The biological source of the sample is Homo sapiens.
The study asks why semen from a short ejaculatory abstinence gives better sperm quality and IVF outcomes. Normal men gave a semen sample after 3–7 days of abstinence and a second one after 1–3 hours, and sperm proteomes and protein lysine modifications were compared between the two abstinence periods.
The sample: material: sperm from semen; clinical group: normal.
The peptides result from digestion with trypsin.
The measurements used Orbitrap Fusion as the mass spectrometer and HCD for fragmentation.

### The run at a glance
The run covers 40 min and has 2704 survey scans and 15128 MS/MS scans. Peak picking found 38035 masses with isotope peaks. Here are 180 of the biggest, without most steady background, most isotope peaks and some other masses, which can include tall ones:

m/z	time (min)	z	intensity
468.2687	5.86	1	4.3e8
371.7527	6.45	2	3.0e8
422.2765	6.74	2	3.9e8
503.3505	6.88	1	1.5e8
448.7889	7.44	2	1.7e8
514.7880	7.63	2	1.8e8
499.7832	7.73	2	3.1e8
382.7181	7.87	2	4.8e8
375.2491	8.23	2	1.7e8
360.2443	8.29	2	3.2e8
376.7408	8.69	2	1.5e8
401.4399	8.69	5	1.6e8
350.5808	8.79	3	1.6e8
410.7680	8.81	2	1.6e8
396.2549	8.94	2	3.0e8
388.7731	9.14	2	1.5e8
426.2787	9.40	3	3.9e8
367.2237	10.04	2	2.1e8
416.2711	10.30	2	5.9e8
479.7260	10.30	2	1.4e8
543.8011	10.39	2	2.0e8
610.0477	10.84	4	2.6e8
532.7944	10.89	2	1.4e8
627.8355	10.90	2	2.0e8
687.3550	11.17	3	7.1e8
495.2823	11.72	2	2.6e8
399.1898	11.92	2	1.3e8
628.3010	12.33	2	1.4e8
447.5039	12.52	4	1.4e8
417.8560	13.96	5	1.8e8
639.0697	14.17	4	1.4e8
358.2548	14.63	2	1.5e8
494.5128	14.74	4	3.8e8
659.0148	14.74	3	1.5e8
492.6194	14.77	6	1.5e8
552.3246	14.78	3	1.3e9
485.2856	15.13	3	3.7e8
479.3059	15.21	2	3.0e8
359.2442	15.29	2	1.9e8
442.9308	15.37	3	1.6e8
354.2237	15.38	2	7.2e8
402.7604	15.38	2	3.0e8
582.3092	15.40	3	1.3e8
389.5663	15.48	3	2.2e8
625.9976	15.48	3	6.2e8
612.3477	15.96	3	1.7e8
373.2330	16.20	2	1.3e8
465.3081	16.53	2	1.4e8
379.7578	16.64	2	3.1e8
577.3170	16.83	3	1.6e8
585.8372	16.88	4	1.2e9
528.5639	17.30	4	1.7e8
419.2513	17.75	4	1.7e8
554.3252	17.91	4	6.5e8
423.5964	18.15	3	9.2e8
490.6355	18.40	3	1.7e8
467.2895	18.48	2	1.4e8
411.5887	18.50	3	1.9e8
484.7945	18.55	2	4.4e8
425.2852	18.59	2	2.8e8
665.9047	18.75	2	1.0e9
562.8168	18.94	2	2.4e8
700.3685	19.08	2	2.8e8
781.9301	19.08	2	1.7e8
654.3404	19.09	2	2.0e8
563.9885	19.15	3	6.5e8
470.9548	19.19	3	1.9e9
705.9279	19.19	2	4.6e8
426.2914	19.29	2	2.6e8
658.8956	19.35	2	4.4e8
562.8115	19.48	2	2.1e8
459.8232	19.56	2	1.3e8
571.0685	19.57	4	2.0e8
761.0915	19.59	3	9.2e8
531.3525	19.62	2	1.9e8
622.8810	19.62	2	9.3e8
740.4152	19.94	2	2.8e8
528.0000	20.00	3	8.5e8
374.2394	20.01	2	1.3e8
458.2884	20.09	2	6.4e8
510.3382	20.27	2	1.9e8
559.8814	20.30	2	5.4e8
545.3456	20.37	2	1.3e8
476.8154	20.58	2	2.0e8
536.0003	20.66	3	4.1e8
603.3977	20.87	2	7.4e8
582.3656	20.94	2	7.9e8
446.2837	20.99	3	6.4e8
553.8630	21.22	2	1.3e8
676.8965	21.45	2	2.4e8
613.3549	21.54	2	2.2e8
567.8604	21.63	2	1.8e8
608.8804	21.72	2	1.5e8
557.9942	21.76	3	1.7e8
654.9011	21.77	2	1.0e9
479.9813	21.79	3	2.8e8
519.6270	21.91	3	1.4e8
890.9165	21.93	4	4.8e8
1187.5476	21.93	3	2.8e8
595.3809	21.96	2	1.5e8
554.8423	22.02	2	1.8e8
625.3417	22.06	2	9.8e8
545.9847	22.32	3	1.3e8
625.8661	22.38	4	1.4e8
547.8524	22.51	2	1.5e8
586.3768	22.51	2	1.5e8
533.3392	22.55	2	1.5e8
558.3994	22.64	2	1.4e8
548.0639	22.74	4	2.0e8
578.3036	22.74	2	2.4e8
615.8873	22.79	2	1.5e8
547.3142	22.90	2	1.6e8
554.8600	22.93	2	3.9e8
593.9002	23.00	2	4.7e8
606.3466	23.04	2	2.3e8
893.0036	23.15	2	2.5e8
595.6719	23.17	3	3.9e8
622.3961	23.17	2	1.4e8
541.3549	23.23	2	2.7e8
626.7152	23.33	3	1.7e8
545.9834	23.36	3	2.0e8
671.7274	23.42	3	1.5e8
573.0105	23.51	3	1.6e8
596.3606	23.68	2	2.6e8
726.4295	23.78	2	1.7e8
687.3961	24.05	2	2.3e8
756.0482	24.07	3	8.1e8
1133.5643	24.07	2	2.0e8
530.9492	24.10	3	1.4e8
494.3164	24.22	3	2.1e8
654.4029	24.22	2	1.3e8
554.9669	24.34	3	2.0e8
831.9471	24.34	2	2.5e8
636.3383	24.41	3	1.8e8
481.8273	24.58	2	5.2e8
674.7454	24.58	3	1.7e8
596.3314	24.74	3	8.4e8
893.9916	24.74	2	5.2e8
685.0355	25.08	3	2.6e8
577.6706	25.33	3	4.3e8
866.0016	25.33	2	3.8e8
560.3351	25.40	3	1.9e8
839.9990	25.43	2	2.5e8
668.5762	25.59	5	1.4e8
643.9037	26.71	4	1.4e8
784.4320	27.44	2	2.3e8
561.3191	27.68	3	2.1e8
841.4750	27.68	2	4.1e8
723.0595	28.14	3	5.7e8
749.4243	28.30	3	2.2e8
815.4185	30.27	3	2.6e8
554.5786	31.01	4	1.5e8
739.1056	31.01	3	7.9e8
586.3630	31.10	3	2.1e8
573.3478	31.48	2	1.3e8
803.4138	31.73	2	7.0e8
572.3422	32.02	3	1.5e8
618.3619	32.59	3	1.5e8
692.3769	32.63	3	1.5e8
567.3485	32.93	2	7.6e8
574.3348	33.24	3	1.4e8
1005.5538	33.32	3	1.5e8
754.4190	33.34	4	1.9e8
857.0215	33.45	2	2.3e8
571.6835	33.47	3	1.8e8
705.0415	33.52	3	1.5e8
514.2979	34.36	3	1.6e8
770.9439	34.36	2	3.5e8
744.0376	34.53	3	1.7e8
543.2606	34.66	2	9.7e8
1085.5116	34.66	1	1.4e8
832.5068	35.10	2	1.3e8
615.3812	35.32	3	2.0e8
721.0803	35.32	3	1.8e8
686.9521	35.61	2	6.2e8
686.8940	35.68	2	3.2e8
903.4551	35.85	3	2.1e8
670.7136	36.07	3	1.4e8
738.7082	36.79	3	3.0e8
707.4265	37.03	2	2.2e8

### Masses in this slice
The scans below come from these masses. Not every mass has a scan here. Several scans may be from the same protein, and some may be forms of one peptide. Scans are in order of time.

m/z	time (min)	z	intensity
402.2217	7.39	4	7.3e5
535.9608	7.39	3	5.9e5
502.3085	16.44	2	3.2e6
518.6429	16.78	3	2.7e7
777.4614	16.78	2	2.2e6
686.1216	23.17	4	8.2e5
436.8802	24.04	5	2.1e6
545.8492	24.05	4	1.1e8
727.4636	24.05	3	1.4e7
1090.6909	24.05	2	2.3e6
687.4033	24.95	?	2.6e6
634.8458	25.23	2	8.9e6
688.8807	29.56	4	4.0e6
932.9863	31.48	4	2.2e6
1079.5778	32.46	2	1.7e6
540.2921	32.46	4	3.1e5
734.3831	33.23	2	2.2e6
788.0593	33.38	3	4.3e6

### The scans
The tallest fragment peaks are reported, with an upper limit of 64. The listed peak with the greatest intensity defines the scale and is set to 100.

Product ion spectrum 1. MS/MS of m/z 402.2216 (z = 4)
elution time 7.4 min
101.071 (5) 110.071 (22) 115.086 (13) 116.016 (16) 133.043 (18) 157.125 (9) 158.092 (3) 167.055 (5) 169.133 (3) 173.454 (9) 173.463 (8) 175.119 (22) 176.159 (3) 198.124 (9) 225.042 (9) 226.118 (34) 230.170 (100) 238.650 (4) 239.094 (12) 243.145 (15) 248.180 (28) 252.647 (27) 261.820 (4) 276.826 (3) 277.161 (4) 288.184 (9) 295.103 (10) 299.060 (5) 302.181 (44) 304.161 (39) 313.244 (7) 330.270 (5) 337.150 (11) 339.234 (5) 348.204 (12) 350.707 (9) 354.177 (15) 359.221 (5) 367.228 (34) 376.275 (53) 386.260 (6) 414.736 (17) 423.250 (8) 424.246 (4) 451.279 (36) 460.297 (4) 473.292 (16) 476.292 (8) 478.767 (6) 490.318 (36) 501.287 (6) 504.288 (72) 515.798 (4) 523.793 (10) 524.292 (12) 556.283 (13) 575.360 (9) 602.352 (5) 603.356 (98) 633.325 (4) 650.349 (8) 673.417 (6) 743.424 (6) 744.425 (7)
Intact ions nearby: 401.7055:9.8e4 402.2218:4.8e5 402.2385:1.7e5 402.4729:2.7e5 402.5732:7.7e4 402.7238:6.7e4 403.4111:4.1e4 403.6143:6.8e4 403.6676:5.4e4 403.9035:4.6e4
Peptide call: [TMT6plex]-HHVPQQC[Carbamidomethyl]NK[TMT6plex] (0.99)
Explained peaks:
immonium Q	101.071
immonium H	110.071
immonium C(cam)	133.043
int. PQ-28	198.124
int. PQ	226.118
intact tag	230.170
b2^2	252.647
b5^3	276.826
b3^2	302.181
a1	339.234
b4^2	350.707
int. PQQ	354.177
b1	367.228
y1	376.275
b5^2	414.736
y2-17	473.292
a2	476.292
b6^2	478.767
y2	490.318
b2	504.288
a3	575.360
b3	603.356
y3-17	633.325
y3	650.349

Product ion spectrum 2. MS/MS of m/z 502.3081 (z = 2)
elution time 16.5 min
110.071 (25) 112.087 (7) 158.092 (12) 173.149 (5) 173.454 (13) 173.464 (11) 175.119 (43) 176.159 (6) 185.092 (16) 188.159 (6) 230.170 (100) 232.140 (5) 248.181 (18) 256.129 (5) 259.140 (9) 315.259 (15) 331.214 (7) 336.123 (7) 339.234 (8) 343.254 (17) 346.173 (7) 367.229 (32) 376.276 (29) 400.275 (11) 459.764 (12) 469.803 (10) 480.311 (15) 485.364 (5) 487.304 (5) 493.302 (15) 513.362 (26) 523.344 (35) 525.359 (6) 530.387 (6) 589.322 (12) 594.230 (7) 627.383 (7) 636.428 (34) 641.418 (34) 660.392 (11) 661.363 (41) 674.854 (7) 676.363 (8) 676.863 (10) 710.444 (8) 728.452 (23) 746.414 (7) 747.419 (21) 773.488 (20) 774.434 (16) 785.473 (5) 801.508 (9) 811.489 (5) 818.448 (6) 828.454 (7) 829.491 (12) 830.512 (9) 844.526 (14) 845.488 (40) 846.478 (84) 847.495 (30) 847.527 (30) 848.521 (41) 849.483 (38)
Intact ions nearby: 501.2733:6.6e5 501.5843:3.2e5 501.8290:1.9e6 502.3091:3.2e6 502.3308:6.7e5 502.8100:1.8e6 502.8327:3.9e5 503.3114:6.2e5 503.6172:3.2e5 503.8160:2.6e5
Peptide call: [TMT6plex]-IGLQSTR (0.99)
Explained peaks:
immonium R-17	112.087
y1-17	158.092
y1	175.119
intact tag	230.170
y2-17	259.140
a1	315.259
b1	343.254
y3-17	346.173
b2	400.275
a3	485.364
precursor-18^2	493.302
b3	513.362
b4	641.418
y6	661.363
b5-18	710.444
b5	728.452
a6	801.508
b6-18	811.489
b6	829.491

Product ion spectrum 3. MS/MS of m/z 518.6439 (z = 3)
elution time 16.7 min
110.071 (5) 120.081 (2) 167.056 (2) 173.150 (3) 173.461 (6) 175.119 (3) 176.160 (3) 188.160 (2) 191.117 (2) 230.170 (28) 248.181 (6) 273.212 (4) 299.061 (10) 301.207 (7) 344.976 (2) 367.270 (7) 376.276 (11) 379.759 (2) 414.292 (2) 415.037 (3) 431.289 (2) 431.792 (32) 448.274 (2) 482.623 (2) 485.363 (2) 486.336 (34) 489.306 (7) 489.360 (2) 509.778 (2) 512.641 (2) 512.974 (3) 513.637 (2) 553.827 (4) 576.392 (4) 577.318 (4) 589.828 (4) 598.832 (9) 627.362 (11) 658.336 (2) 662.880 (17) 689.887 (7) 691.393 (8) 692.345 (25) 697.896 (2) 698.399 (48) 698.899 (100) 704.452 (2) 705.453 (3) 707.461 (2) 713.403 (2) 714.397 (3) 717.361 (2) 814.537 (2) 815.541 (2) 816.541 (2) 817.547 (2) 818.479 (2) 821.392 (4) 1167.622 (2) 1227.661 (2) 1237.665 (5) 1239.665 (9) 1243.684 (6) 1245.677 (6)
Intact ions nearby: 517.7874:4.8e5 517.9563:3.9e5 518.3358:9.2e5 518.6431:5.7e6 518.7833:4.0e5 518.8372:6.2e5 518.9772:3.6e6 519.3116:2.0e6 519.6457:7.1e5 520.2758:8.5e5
Peptide call: [TMT6plex]-AFEDEK[TMT6plex]K[TMT6plex] (0.99)
Explained peaks:
immonium F	120.081
intact tag	230.170
a1	273.212
b1	301.207
y2^2	367.270
y1	376.276
y3^2	431.792
b2	448.274
y4^2	489.306
precursor-18^3	512.641
precursor-18^3 13C	512.974
y5^2	553.827
b3	577.318
b6^2	589.828
y6^2	627.362
b4	692.345
b5	821.392

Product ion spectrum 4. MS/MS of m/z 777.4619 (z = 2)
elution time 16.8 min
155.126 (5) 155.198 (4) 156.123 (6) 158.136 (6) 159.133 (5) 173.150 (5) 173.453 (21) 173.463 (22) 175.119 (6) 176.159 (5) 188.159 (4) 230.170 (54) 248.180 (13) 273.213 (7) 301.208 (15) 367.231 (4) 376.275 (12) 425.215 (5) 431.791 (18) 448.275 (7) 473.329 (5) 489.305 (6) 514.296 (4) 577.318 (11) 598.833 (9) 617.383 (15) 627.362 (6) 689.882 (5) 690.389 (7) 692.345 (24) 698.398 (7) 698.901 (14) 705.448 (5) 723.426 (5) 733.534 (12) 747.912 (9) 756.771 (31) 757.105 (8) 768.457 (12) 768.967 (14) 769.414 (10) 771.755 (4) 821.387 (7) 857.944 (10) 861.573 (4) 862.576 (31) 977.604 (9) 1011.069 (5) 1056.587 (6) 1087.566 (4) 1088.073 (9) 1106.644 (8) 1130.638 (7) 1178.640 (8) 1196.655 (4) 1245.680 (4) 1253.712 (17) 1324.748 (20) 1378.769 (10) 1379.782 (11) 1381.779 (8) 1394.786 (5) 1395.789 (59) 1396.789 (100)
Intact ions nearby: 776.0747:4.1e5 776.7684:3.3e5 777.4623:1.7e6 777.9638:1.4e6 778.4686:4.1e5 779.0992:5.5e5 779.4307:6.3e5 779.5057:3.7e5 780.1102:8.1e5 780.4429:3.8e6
Same neutral mass as scan 3, at another charge and at about the same time. The peaks in common include that scan's b1, b2, b3, b4, b5, y1, y4^2 and y6^2.
Peptide call: [TMT6plex]-AFEDEK[TMT6plex]K[TMT6plex] (0.99)
Explained peaks:
intact tag	230.170
a1	273.213
b1	301.208
y1	376.275
b2	448.275
y4^2	489.305
b3	577.318
y6^2	627.362
b4	692.345
y2	733.534
precursor-18^2	768.457
b5	821.387
y3	862.576
y4	977.604
y5	1106.644
b6	1178.640
y6	1253.712

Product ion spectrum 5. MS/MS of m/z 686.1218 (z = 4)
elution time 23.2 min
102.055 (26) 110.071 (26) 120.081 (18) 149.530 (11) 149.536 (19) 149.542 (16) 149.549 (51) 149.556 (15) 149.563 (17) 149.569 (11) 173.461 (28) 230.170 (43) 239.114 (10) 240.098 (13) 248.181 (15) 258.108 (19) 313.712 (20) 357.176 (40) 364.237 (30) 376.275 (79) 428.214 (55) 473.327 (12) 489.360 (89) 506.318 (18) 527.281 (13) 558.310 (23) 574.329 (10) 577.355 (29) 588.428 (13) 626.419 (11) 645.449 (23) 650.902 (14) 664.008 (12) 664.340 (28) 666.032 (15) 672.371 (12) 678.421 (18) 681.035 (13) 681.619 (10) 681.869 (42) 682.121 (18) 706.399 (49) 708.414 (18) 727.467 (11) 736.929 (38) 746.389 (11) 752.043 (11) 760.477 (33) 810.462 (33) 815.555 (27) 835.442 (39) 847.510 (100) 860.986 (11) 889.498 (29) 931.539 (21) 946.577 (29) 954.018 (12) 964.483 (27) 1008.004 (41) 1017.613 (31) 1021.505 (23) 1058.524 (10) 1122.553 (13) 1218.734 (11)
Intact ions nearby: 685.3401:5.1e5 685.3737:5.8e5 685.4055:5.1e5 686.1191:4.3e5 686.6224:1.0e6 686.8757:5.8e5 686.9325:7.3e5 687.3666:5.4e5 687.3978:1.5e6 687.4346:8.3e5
Peptide call: [TMT6plex]-YLAEEEGTFGDK[TMT6plex]TDTHLK[TMT6plex] (0.99)
Explained peaks:
immonium E	102.055
immonium H	110.071
immonium F	120.081
intact tag	230.170
int. TH	239.114
y3^2	313.712
y4^2	364.237
y1	376.275
y2	489.360
b2	506.318
y11^3	574.329
b3	577.355
y3	626.419
y7^2	650.902
precursor-18^4	681.619
precursor-17^4	681.869
precursor-17^4 13C	682.121
b4	706.399
y8^2	708.414
y4	727.467
y9^2	736.929
y10^2	810.462
b5	835.442
y11^2	860.986
y12^2	889.498
y13^2	954.018
b6	964.483
b14^2	1008.004
b7	1021.505
b15^2	1058.524
b8	1122.553

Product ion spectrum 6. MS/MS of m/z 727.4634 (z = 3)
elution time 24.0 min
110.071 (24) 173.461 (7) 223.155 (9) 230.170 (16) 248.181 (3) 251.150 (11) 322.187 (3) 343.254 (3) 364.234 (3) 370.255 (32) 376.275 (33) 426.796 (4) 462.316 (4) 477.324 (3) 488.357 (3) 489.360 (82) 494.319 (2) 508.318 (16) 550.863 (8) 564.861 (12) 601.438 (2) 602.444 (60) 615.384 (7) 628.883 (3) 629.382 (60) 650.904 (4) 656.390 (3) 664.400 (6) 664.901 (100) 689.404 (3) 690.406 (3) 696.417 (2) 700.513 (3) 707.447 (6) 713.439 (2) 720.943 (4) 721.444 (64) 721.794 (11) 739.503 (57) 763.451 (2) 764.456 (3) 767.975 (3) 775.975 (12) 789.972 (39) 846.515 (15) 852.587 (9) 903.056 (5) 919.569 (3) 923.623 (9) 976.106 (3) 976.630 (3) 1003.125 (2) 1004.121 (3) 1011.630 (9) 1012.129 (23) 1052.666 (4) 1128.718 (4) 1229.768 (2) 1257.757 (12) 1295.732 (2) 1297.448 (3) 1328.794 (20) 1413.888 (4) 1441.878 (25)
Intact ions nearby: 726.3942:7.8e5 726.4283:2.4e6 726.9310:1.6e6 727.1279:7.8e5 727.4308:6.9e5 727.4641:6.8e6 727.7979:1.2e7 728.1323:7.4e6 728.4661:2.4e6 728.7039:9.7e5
Peptide call: [TMT6plex]-LK[TMT6plex]GSGNLEAIHIIK[TMT6plex] (0.99)
Explained peaks:
immonium H	110.071
int. IH-28	223.155
intact tag	230.170
int. IH	251.150
int. AIH	322.187
b1	343.254
int. IHI	364.234
y4^2	370.255
y1	376.275
y5^2	426.796
y6^2	462.316
y2	489.360
b6^2	508.318
b7^2	564.861
y3	602.444
b8^2	629.382
b9-17^2	656.390
b9^2	664.901
b2	700.513
b10^2	721.444
precursor-17^3	721.794
y4	739.503
b11^2	789.972
b12^2	846.515
y5	852.587
b13^2	903.056
y13^2	919.569
y6	923.623
y7	1052.666
b7	1128.718
a8	1229.768
b8	1257.757
b9	1328.794
a10	1413.888
b10	1441.878

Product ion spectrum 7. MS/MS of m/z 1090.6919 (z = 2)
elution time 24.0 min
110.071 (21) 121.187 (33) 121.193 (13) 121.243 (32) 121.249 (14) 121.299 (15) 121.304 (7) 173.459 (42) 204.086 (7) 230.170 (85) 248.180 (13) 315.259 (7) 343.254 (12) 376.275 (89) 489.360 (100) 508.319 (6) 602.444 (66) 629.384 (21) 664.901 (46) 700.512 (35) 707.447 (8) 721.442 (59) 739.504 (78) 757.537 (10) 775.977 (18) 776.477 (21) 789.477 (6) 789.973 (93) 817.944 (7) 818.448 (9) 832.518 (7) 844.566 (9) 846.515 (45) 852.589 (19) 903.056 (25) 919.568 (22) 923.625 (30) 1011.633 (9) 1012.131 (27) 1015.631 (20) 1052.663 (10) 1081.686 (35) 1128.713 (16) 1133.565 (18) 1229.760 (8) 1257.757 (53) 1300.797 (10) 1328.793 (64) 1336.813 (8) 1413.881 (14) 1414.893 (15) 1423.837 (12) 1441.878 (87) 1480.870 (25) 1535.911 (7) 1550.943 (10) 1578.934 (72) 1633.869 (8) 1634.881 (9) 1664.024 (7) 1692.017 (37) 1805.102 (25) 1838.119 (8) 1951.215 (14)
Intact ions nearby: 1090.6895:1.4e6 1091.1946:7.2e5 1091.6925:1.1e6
Same neutral mass as scan 6, at another charge and at about the same time. Recurring here: scan 6's y1, y2, y3, y4, y5, y6, y7 and y13^2.
Peptide call: [TMT6plex]-LK[TMT6plex]GSGNLEAIHIIK[TMT6plex] (0.99)
Explained peaks:
immonium H	110.071
intact tag	230.170
a1	315.259
b1	343.254
y1	376.275
y2	489.360
y3	602.444
b8^2	629.384
b9^2	664.901
b2	700.512
b10^2	721.442
y4	739.504
b3	757.537
b11^2	789.973
b4	844.566
b12^2	846.515
y5	852.589
b13^2	903.056
y13^2	919.568
y6	923.625
b6	1015.631
y7	1052.663
precursor-18^2	1081.686
b7	1128.713
a8	1229.760
b8	1257.757
a9	1300.797
b9	1328.793
y10	1336.813
a10	1413.881
a10 13C	1414.893
y11	1423.837
b10	1441.878
y12	1480.870
a11	1550.943
b11	1578.934
a12	1664.024
b12	1692.017
b13	1805.102
y13	1838.119

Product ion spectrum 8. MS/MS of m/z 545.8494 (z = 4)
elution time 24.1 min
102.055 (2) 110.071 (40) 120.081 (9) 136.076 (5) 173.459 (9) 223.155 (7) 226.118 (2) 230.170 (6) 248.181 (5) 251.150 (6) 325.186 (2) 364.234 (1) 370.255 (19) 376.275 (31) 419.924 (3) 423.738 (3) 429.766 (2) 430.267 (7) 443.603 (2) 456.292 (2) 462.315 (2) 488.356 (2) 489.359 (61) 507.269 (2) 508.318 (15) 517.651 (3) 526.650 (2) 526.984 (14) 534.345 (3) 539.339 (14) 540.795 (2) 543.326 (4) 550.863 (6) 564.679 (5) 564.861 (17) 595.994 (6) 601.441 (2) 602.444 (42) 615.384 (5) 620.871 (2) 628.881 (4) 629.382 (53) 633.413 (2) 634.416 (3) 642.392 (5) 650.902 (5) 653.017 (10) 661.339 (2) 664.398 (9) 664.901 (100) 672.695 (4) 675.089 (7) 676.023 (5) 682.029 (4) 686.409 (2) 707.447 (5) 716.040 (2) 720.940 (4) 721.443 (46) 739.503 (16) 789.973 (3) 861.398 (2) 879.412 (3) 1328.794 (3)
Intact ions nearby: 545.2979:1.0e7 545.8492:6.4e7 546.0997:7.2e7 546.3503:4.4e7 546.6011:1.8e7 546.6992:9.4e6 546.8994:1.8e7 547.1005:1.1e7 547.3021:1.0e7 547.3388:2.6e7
The same neutral mass as scan 6, at another charge and at about the same time. Recurring here: scan 6's b10^2, b11^2, y1, y2, y3, y4, y4^2 and y6^2.
Peptide call: [TMT6plex]-LK[TMT6plex]GSGNLEAIHIIK[TMT6plex] (0.99)
Explained peaks:
immonium E	102.055
immonium H	110.071
int. IH-28	223.155
intact tag	230.170
int. IH	251.150
int. IHI	364.234
y4^2	370.255
y1	376.275
y6^2	462.315
y2	489.359
b6^2	508.318
b11^3	526.984
b12^3	564.679
b7^2	564.861
y3	602.444
b8-17^2	620.871
b8^2	629.382
b9^2	664.901
b10^2	721.443
y4	739.503
b11^2	789.973
b9	1328.794

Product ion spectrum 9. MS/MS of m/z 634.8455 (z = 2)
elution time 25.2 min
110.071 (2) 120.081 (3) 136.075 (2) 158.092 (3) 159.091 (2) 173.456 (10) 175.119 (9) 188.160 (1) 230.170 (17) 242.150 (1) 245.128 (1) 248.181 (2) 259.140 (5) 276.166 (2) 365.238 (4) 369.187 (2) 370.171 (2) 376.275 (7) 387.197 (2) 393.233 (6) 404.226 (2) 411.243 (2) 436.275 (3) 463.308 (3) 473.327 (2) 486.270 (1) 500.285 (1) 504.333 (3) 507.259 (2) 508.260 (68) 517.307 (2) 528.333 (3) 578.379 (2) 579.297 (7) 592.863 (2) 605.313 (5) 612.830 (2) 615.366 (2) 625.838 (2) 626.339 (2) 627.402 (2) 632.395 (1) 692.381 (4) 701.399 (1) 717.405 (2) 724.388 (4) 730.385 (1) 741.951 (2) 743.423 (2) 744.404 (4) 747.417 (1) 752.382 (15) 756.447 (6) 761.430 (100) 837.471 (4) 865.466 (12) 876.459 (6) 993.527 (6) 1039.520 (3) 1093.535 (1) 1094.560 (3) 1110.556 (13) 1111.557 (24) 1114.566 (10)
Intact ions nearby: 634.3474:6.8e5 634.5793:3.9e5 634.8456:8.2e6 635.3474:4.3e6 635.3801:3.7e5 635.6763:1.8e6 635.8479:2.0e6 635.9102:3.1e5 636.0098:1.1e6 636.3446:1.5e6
Peptide call: [TMT6plex]-YDPFLQTR (0.99)
Explained peaks:
immonium F	120.081
immonium Y	136.075
y1-17	158.092
y1	175.119
intact tag	230.170
int. LQ	242.150
int. PF	245.128
y2-17	259.140
y2	276.166
a1	365.238
y3-17	387.197
b1	393.233
y3	404.226
int. PFLQ	486.270
y4-17	500.285
b2	508.260
y4	517.307
b3	605.313
precursor-18^2	625.838
precursor-18^2 13C	626.339
a4	724.388
y6-18	743.423
y6-17	744.404
b4	752.382
y6	761.430
a5	837.471
b5	865.466
y7	876.459
b6	993.527
Looks chimeric with: [TMT6plex]-ALNVEWDTDQQK[TMT6plex], charge 3, m/z 635.68; its peaks: y1 376.275, y2 504.333, b3 528.333, b4 627.402, y3 632.395, y4 747.417, b5 756.447

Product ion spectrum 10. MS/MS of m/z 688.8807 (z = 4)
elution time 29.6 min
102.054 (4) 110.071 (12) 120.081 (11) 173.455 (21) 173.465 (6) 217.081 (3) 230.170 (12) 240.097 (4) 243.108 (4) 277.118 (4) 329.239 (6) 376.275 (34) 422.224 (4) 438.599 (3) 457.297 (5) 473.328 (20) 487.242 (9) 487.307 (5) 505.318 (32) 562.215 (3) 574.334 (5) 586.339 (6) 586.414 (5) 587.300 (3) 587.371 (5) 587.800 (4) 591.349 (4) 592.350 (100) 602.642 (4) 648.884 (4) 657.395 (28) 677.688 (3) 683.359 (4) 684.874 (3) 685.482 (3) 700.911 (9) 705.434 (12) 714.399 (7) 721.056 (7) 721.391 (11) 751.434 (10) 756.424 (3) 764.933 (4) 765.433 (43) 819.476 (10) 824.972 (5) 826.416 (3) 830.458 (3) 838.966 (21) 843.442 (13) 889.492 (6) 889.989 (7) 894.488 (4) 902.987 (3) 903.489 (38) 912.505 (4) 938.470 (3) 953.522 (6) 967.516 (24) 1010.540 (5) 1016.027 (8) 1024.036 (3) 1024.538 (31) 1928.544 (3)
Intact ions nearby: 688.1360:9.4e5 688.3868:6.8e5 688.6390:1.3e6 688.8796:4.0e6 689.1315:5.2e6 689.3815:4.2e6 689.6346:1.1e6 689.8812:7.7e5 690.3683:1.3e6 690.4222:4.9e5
Peptide call: [TMT6plex]-VQEQELK[TMT6plex]SEFEQNLSEK[TMT6plex] (0.99)
Explained peaks:
immonium E	102.054
immonium F	120.081
int. SE	217.081
intact tag	230.170
int. QN	243.108
int. EF	277.118
b1	329.239
y1	376.275
b2	457.297
y2-18	487.307
y2	505.318
b3	586.339
y3	592.350
b7-17^2	648.884
b7^2	657.395
b8^2	700.911
y4	705.434
b4	714.399
b9-18^2	756.424
b9^2	765.433
y5	819.476
b5-17	826.416
b10-17^2	830.458
b10^2	838.966
b5	843.442
y11-18^2	889.989
b11-18^2	894.488
b11^2	903.489
b12^2	967.516
b13-17^2	1016.027
b13^2	1024.538

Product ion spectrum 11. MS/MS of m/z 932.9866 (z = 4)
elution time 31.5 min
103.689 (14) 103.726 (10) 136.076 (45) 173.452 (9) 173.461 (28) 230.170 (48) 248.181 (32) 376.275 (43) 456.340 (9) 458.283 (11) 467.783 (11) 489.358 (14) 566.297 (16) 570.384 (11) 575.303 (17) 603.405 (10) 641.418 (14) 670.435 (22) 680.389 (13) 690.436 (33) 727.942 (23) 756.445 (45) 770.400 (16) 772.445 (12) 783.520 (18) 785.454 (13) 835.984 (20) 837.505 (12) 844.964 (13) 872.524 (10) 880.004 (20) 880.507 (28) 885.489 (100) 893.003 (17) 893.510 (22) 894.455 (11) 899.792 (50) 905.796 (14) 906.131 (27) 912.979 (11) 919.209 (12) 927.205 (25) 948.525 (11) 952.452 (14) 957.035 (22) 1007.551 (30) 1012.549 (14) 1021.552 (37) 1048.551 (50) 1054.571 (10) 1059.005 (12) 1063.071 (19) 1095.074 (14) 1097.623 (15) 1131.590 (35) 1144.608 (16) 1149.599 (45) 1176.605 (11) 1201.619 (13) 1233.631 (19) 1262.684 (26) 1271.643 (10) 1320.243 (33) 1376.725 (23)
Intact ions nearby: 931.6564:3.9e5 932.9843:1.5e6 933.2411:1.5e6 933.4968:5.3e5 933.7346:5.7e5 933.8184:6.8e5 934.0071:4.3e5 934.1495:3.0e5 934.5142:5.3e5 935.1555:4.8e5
Peptide call: [TMT6plex]-LLNADEYTLNYM[Oxidation]EQNTDK[TMT6plex]YPFSNLK[TMT6plex] via the M+1 peak (0.99)
Explained peaks:
immonium Y	136.076
intact tag	230.170
y1	376.275
b2	456.340
y6^2	467.783
y2	489.358
b3	570.384
y3	603.405
b4	641.418
y4	690.436
y8^2	727.942
b5	756.445
y9^2	785.454
y10^2	835.984
y5	837.505
b6	885.489
y11^2	893.003
y11^2 13C	893.510
y12-17^2	948.525
y12^2	957.035
y13-18^2	1012.549
y13^2	1021.552
b7	1048.551
y14-64^2	1063.071
y14^2	1095.074
y7	1097.623
b8-18	1131.590
y15-64^2	1144.608
b8	1149.599
y15^2	1176.605
y16-64^2	1201.619
y16^2	1233.631
b9	1262.684
b10	1376.725

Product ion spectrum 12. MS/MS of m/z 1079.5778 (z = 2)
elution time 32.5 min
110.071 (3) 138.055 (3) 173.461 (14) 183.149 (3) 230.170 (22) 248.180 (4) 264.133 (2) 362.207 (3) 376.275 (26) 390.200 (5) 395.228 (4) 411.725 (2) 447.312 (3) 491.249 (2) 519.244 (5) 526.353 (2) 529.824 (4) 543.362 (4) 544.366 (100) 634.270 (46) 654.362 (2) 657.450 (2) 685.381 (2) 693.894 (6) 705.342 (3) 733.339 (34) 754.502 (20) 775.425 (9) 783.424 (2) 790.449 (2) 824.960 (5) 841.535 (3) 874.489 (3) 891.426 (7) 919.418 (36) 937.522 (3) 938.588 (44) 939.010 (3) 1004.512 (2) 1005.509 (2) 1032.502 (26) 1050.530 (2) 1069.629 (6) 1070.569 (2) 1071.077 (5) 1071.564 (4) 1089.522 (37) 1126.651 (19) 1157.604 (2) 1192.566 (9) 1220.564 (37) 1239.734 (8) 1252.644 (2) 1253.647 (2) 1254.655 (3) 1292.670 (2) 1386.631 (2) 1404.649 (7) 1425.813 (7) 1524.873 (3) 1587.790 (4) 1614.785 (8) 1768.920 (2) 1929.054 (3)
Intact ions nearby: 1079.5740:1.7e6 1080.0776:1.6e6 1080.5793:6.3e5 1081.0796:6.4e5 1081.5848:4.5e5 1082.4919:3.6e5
Peptide call: [TMT6plex]-C[Carbamidomethyl]EDVWLGMPSPIPAK[TMT6plex] (0.99)
Explained peaks:
intact tag	230.170
a1	362.207
y1	376.275
b1	390.200
int. PSPI	395.228
y2	447.312
a2	491.249
b2	519.244
y3-18	526.353
y3	544.366
b3	634.270
y4	657.450
a4	705.342
b4	733.339
y5	754.502
y6	841.535
a5	891.426
b5	919.418
y7	938.588
a6	1004.512
a6 13C	1005.509
b6	1032.502
y8	1069.629
precursor-18^2	1070.569
precursor-18^2 13C	1071.077
b7	1089.522
y9	1126.651
a8	1192.566
b8	1220.564
y10	1239.734
b10-18	1386.631
b10	1404.649
y11	1425.813
y12	1524.873
b12	1614.785

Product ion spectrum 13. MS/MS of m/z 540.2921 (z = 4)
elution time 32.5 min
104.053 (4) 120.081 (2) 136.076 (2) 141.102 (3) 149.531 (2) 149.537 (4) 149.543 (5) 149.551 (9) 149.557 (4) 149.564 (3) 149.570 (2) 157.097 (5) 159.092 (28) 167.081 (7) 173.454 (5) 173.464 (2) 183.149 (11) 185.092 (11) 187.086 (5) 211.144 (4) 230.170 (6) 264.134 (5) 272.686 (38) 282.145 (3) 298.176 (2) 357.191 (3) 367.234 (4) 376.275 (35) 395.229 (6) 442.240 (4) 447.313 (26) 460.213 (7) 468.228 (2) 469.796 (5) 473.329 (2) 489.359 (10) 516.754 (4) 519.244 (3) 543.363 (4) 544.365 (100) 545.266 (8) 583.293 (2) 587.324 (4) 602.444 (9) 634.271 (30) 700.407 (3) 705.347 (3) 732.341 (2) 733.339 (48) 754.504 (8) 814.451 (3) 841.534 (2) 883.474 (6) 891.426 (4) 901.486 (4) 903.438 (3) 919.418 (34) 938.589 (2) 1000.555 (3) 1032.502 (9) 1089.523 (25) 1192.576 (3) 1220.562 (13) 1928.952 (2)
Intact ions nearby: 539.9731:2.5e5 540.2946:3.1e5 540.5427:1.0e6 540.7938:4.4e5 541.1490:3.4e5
The same neutral mass as scan 12, at another charge and at about the same time. Recurring here: scan 12's b7, b8, y1, y2, y3, y5, y6 and y7.
Peptide call: [TMT6plex]-C[Carbamidomethyl]EDVWLGMPSPIPAK[TMT6plex] (0.99)
Explained peaks:
immonium M	104.053
int. PS-28	157.097
immonium W	159.092
int. PS-18	167.081
int. PI-28	183.149
int. PS	185.092
int. PI	211.144
intact tag	230.170
int. PSP-18	264.134
y3^2	272.686
int. PSP	282.145
int. SPI	298.176
int. WLG	357.191
y1	376.275
int. PSPI	395.229
y2	447.313
y7^2	469.796
b2	519.244
y3	544.365
b3	634.271
a4	705.347
b4	733.339
y5	754.504
y6	841.534
a5	891.426
b5	919.418
y7	938.589
b6	1032.502
b7	1089.523
a8	1192.576
b8	1220.562

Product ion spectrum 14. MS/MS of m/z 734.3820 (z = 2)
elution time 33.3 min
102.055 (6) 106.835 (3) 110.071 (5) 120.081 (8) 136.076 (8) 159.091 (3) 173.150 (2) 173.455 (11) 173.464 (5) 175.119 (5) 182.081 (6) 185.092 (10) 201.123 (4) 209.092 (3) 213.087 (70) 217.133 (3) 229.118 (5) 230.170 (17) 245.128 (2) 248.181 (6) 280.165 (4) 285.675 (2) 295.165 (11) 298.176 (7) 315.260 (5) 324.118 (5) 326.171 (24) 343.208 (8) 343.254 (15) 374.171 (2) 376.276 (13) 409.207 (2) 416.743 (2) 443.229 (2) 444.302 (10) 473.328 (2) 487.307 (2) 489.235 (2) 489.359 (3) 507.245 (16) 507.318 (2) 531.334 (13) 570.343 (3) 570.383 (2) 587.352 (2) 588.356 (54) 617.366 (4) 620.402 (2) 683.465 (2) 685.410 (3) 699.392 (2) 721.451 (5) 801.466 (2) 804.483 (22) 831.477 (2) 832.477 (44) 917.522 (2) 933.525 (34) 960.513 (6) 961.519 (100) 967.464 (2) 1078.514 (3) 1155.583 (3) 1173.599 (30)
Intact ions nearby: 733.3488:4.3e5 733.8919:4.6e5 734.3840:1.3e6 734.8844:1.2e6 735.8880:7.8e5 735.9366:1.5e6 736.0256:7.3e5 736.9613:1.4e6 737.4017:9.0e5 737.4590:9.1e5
Peptide call: [TMT6plex]-ITSGPFEPDLY (0.99)
Explained peaks:
immonium E	102.055
immonium F	120.081
immonium Y	136.076
y1	182.081
int. PD-28	185.092
int. DL-28	201.123
int. PD	213.087
int. PF-28	217.133
int. DL	229.118
intact tag	230.170
int. PF	245.128
y2	295.165
a1	315.260
int. PDL	326.171
b1	343.254
int. PFE	374.171
b2	444.302
y4-18	489.235
y4	507.245
b3	531.334
b4-18	570.343
b4	588.356
b5	685.410
a6	804.483
b6	832.477
a7	933.525
b7	961.519
b9-18	1155.583
b9	1173.599

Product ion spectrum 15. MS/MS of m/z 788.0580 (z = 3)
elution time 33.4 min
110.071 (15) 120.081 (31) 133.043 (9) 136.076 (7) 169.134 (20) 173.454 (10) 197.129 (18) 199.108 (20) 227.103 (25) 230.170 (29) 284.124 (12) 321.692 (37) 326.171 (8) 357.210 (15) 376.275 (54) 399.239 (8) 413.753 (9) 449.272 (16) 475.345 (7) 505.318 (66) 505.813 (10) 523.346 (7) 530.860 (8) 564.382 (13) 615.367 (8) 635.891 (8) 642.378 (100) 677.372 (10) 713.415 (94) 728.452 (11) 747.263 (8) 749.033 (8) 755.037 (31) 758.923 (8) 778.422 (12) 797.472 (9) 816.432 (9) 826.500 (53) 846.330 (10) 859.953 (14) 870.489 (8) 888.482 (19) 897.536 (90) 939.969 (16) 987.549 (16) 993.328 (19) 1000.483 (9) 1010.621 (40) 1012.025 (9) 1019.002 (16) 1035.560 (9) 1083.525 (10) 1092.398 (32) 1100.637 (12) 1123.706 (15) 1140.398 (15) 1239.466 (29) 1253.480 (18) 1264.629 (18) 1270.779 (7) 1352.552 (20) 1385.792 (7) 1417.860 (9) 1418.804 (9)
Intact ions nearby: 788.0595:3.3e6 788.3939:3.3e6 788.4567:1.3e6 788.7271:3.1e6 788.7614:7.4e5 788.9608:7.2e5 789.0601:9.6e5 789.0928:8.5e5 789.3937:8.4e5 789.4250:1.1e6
Peptide call: VPEGTC[Carbamidomethyl]SDMDFLIALAHEK[TMT6plex] (0.99)
Explained peaks:
immonium H	110.071
immonium F	120.081
immonium C(cam)	133.043
a2	169.134
b2	197.129
int. PE-28	199.108
int. PE	227.103
intact tag	230.170
int. PEG	284.124
y3^2	321.692
b3	326.171
y4^2	357.210
y1	376.275
y5^2	413.753
y6^2	449.272
y2	505.318
y7^2	505.813
y9^2	635.891
y3	642.378
y4	713.415
y18^3	755.037
y11^2	758.923
y12^2	816.432
y5	826.500
b8	846.330
y13^2	859.953
y6	897.536
y14^2	939.969
y7	1010.621
y16^2	1019.002
y17^2	1083.525
b10	1092.398
y8	1123.706
b11	1239.466
y9	1270.779
b12	1352.552
y10	1385.792

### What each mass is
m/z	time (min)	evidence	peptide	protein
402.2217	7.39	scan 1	[TMT6plex]-HHVPQQC[Carbamidomethyl]NK[TMT6plex]	BIRC6
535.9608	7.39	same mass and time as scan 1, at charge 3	[TMT6plex]-HHVPQQC[Carbamidomethyl]NK[TMT6plex]	BIRC6
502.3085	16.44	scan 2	[TMT6plex]-IGLQSTR	BIRC6
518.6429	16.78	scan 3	[TMT6plex]-AFEDEK[TMT6plex]K[TMT6plex]	PA2G4
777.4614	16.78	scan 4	[TMT6plex]-AFEDEK[TMT6plex]K[TMT6plex]	PA2G4
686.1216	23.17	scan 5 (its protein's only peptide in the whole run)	[TMT6plex]-YLAEEEGTFGDK[TMT6plex]TDTHLK[TMT6plex]	DNAI3 (rests on one peptide)
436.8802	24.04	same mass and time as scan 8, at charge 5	[TMT6plex]-LK[TMT6plex]GSGNLEAIHIIK[TMT6plex]	CCT2
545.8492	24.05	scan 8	[TMT6plex]-LK[TMT6plex]GSGNLEAIHIIK[TMT6plex]	CCT2
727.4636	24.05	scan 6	[TMT6plex]-LK[TMT6plex]GSGNLEAIHIIK[TMT6plex]	CCT2
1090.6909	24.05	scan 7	[TMT6plex]-LK[TMT6plex]GSGNLEAIHIIK[TMT6plex]	CCT2
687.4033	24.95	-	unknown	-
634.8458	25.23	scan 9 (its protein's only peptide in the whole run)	[TMT6plex]-YDPFLQTR	ELP3 (rests on one peptide)
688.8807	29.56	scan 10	[TMT6plex]-VQEQELK[TMT6plex]SEFEQNLSEK[TMT6plex]	IMMT
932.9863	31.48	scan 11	[TMT6plex]-LLNADEYTLNYM[Oxidation]EQNTDK[TMT6plex]YPFSNLK[TMT6plex] via the M+1 peak	EFHC2
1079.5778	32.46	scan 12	[TMT6plex]-C[Carbamidomethyl]EDVWLGMPSPIPAK[TMT6plex]	EFHC2
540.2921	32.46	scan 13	[TMT6plex]-C[Carbamidomethyl]EDVWLGMPSPIPAK[TMT6plex]	EFHC2
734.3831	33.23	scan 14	[TMT6plex]-ITSGPFEPDLY	PA2G4
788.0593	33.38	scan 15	VPEGTC[Carbamidomethyl]SDMDFLIALAHEK[TMT6plex]	EFHC2

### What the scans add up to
- Scans 1 and 2: 2 peptides of Dual E2 ubiquitin-conjugating enzyme/E3 ubiquitin-protein ligase BIRC6 (BIRC6, Q9NR09). These scans cover residues 3385-3391 and 3667-3675 of its 4857 residues.
- Scans 3, 4 and 14: 2 peptides of Proliferation-associated protein 2G4 (PA2G4, Q9UQ80). These scans cover residues 282-288 and 333-343 of its 394 residues.
- Scans 11, 12, 13 and 15: 3 peptides of EF-hand domain-containing family member C2 (EFHC2, Q5JST6). These scans cover residues 523-547, 609-627 and 718-732 of its 749 residues.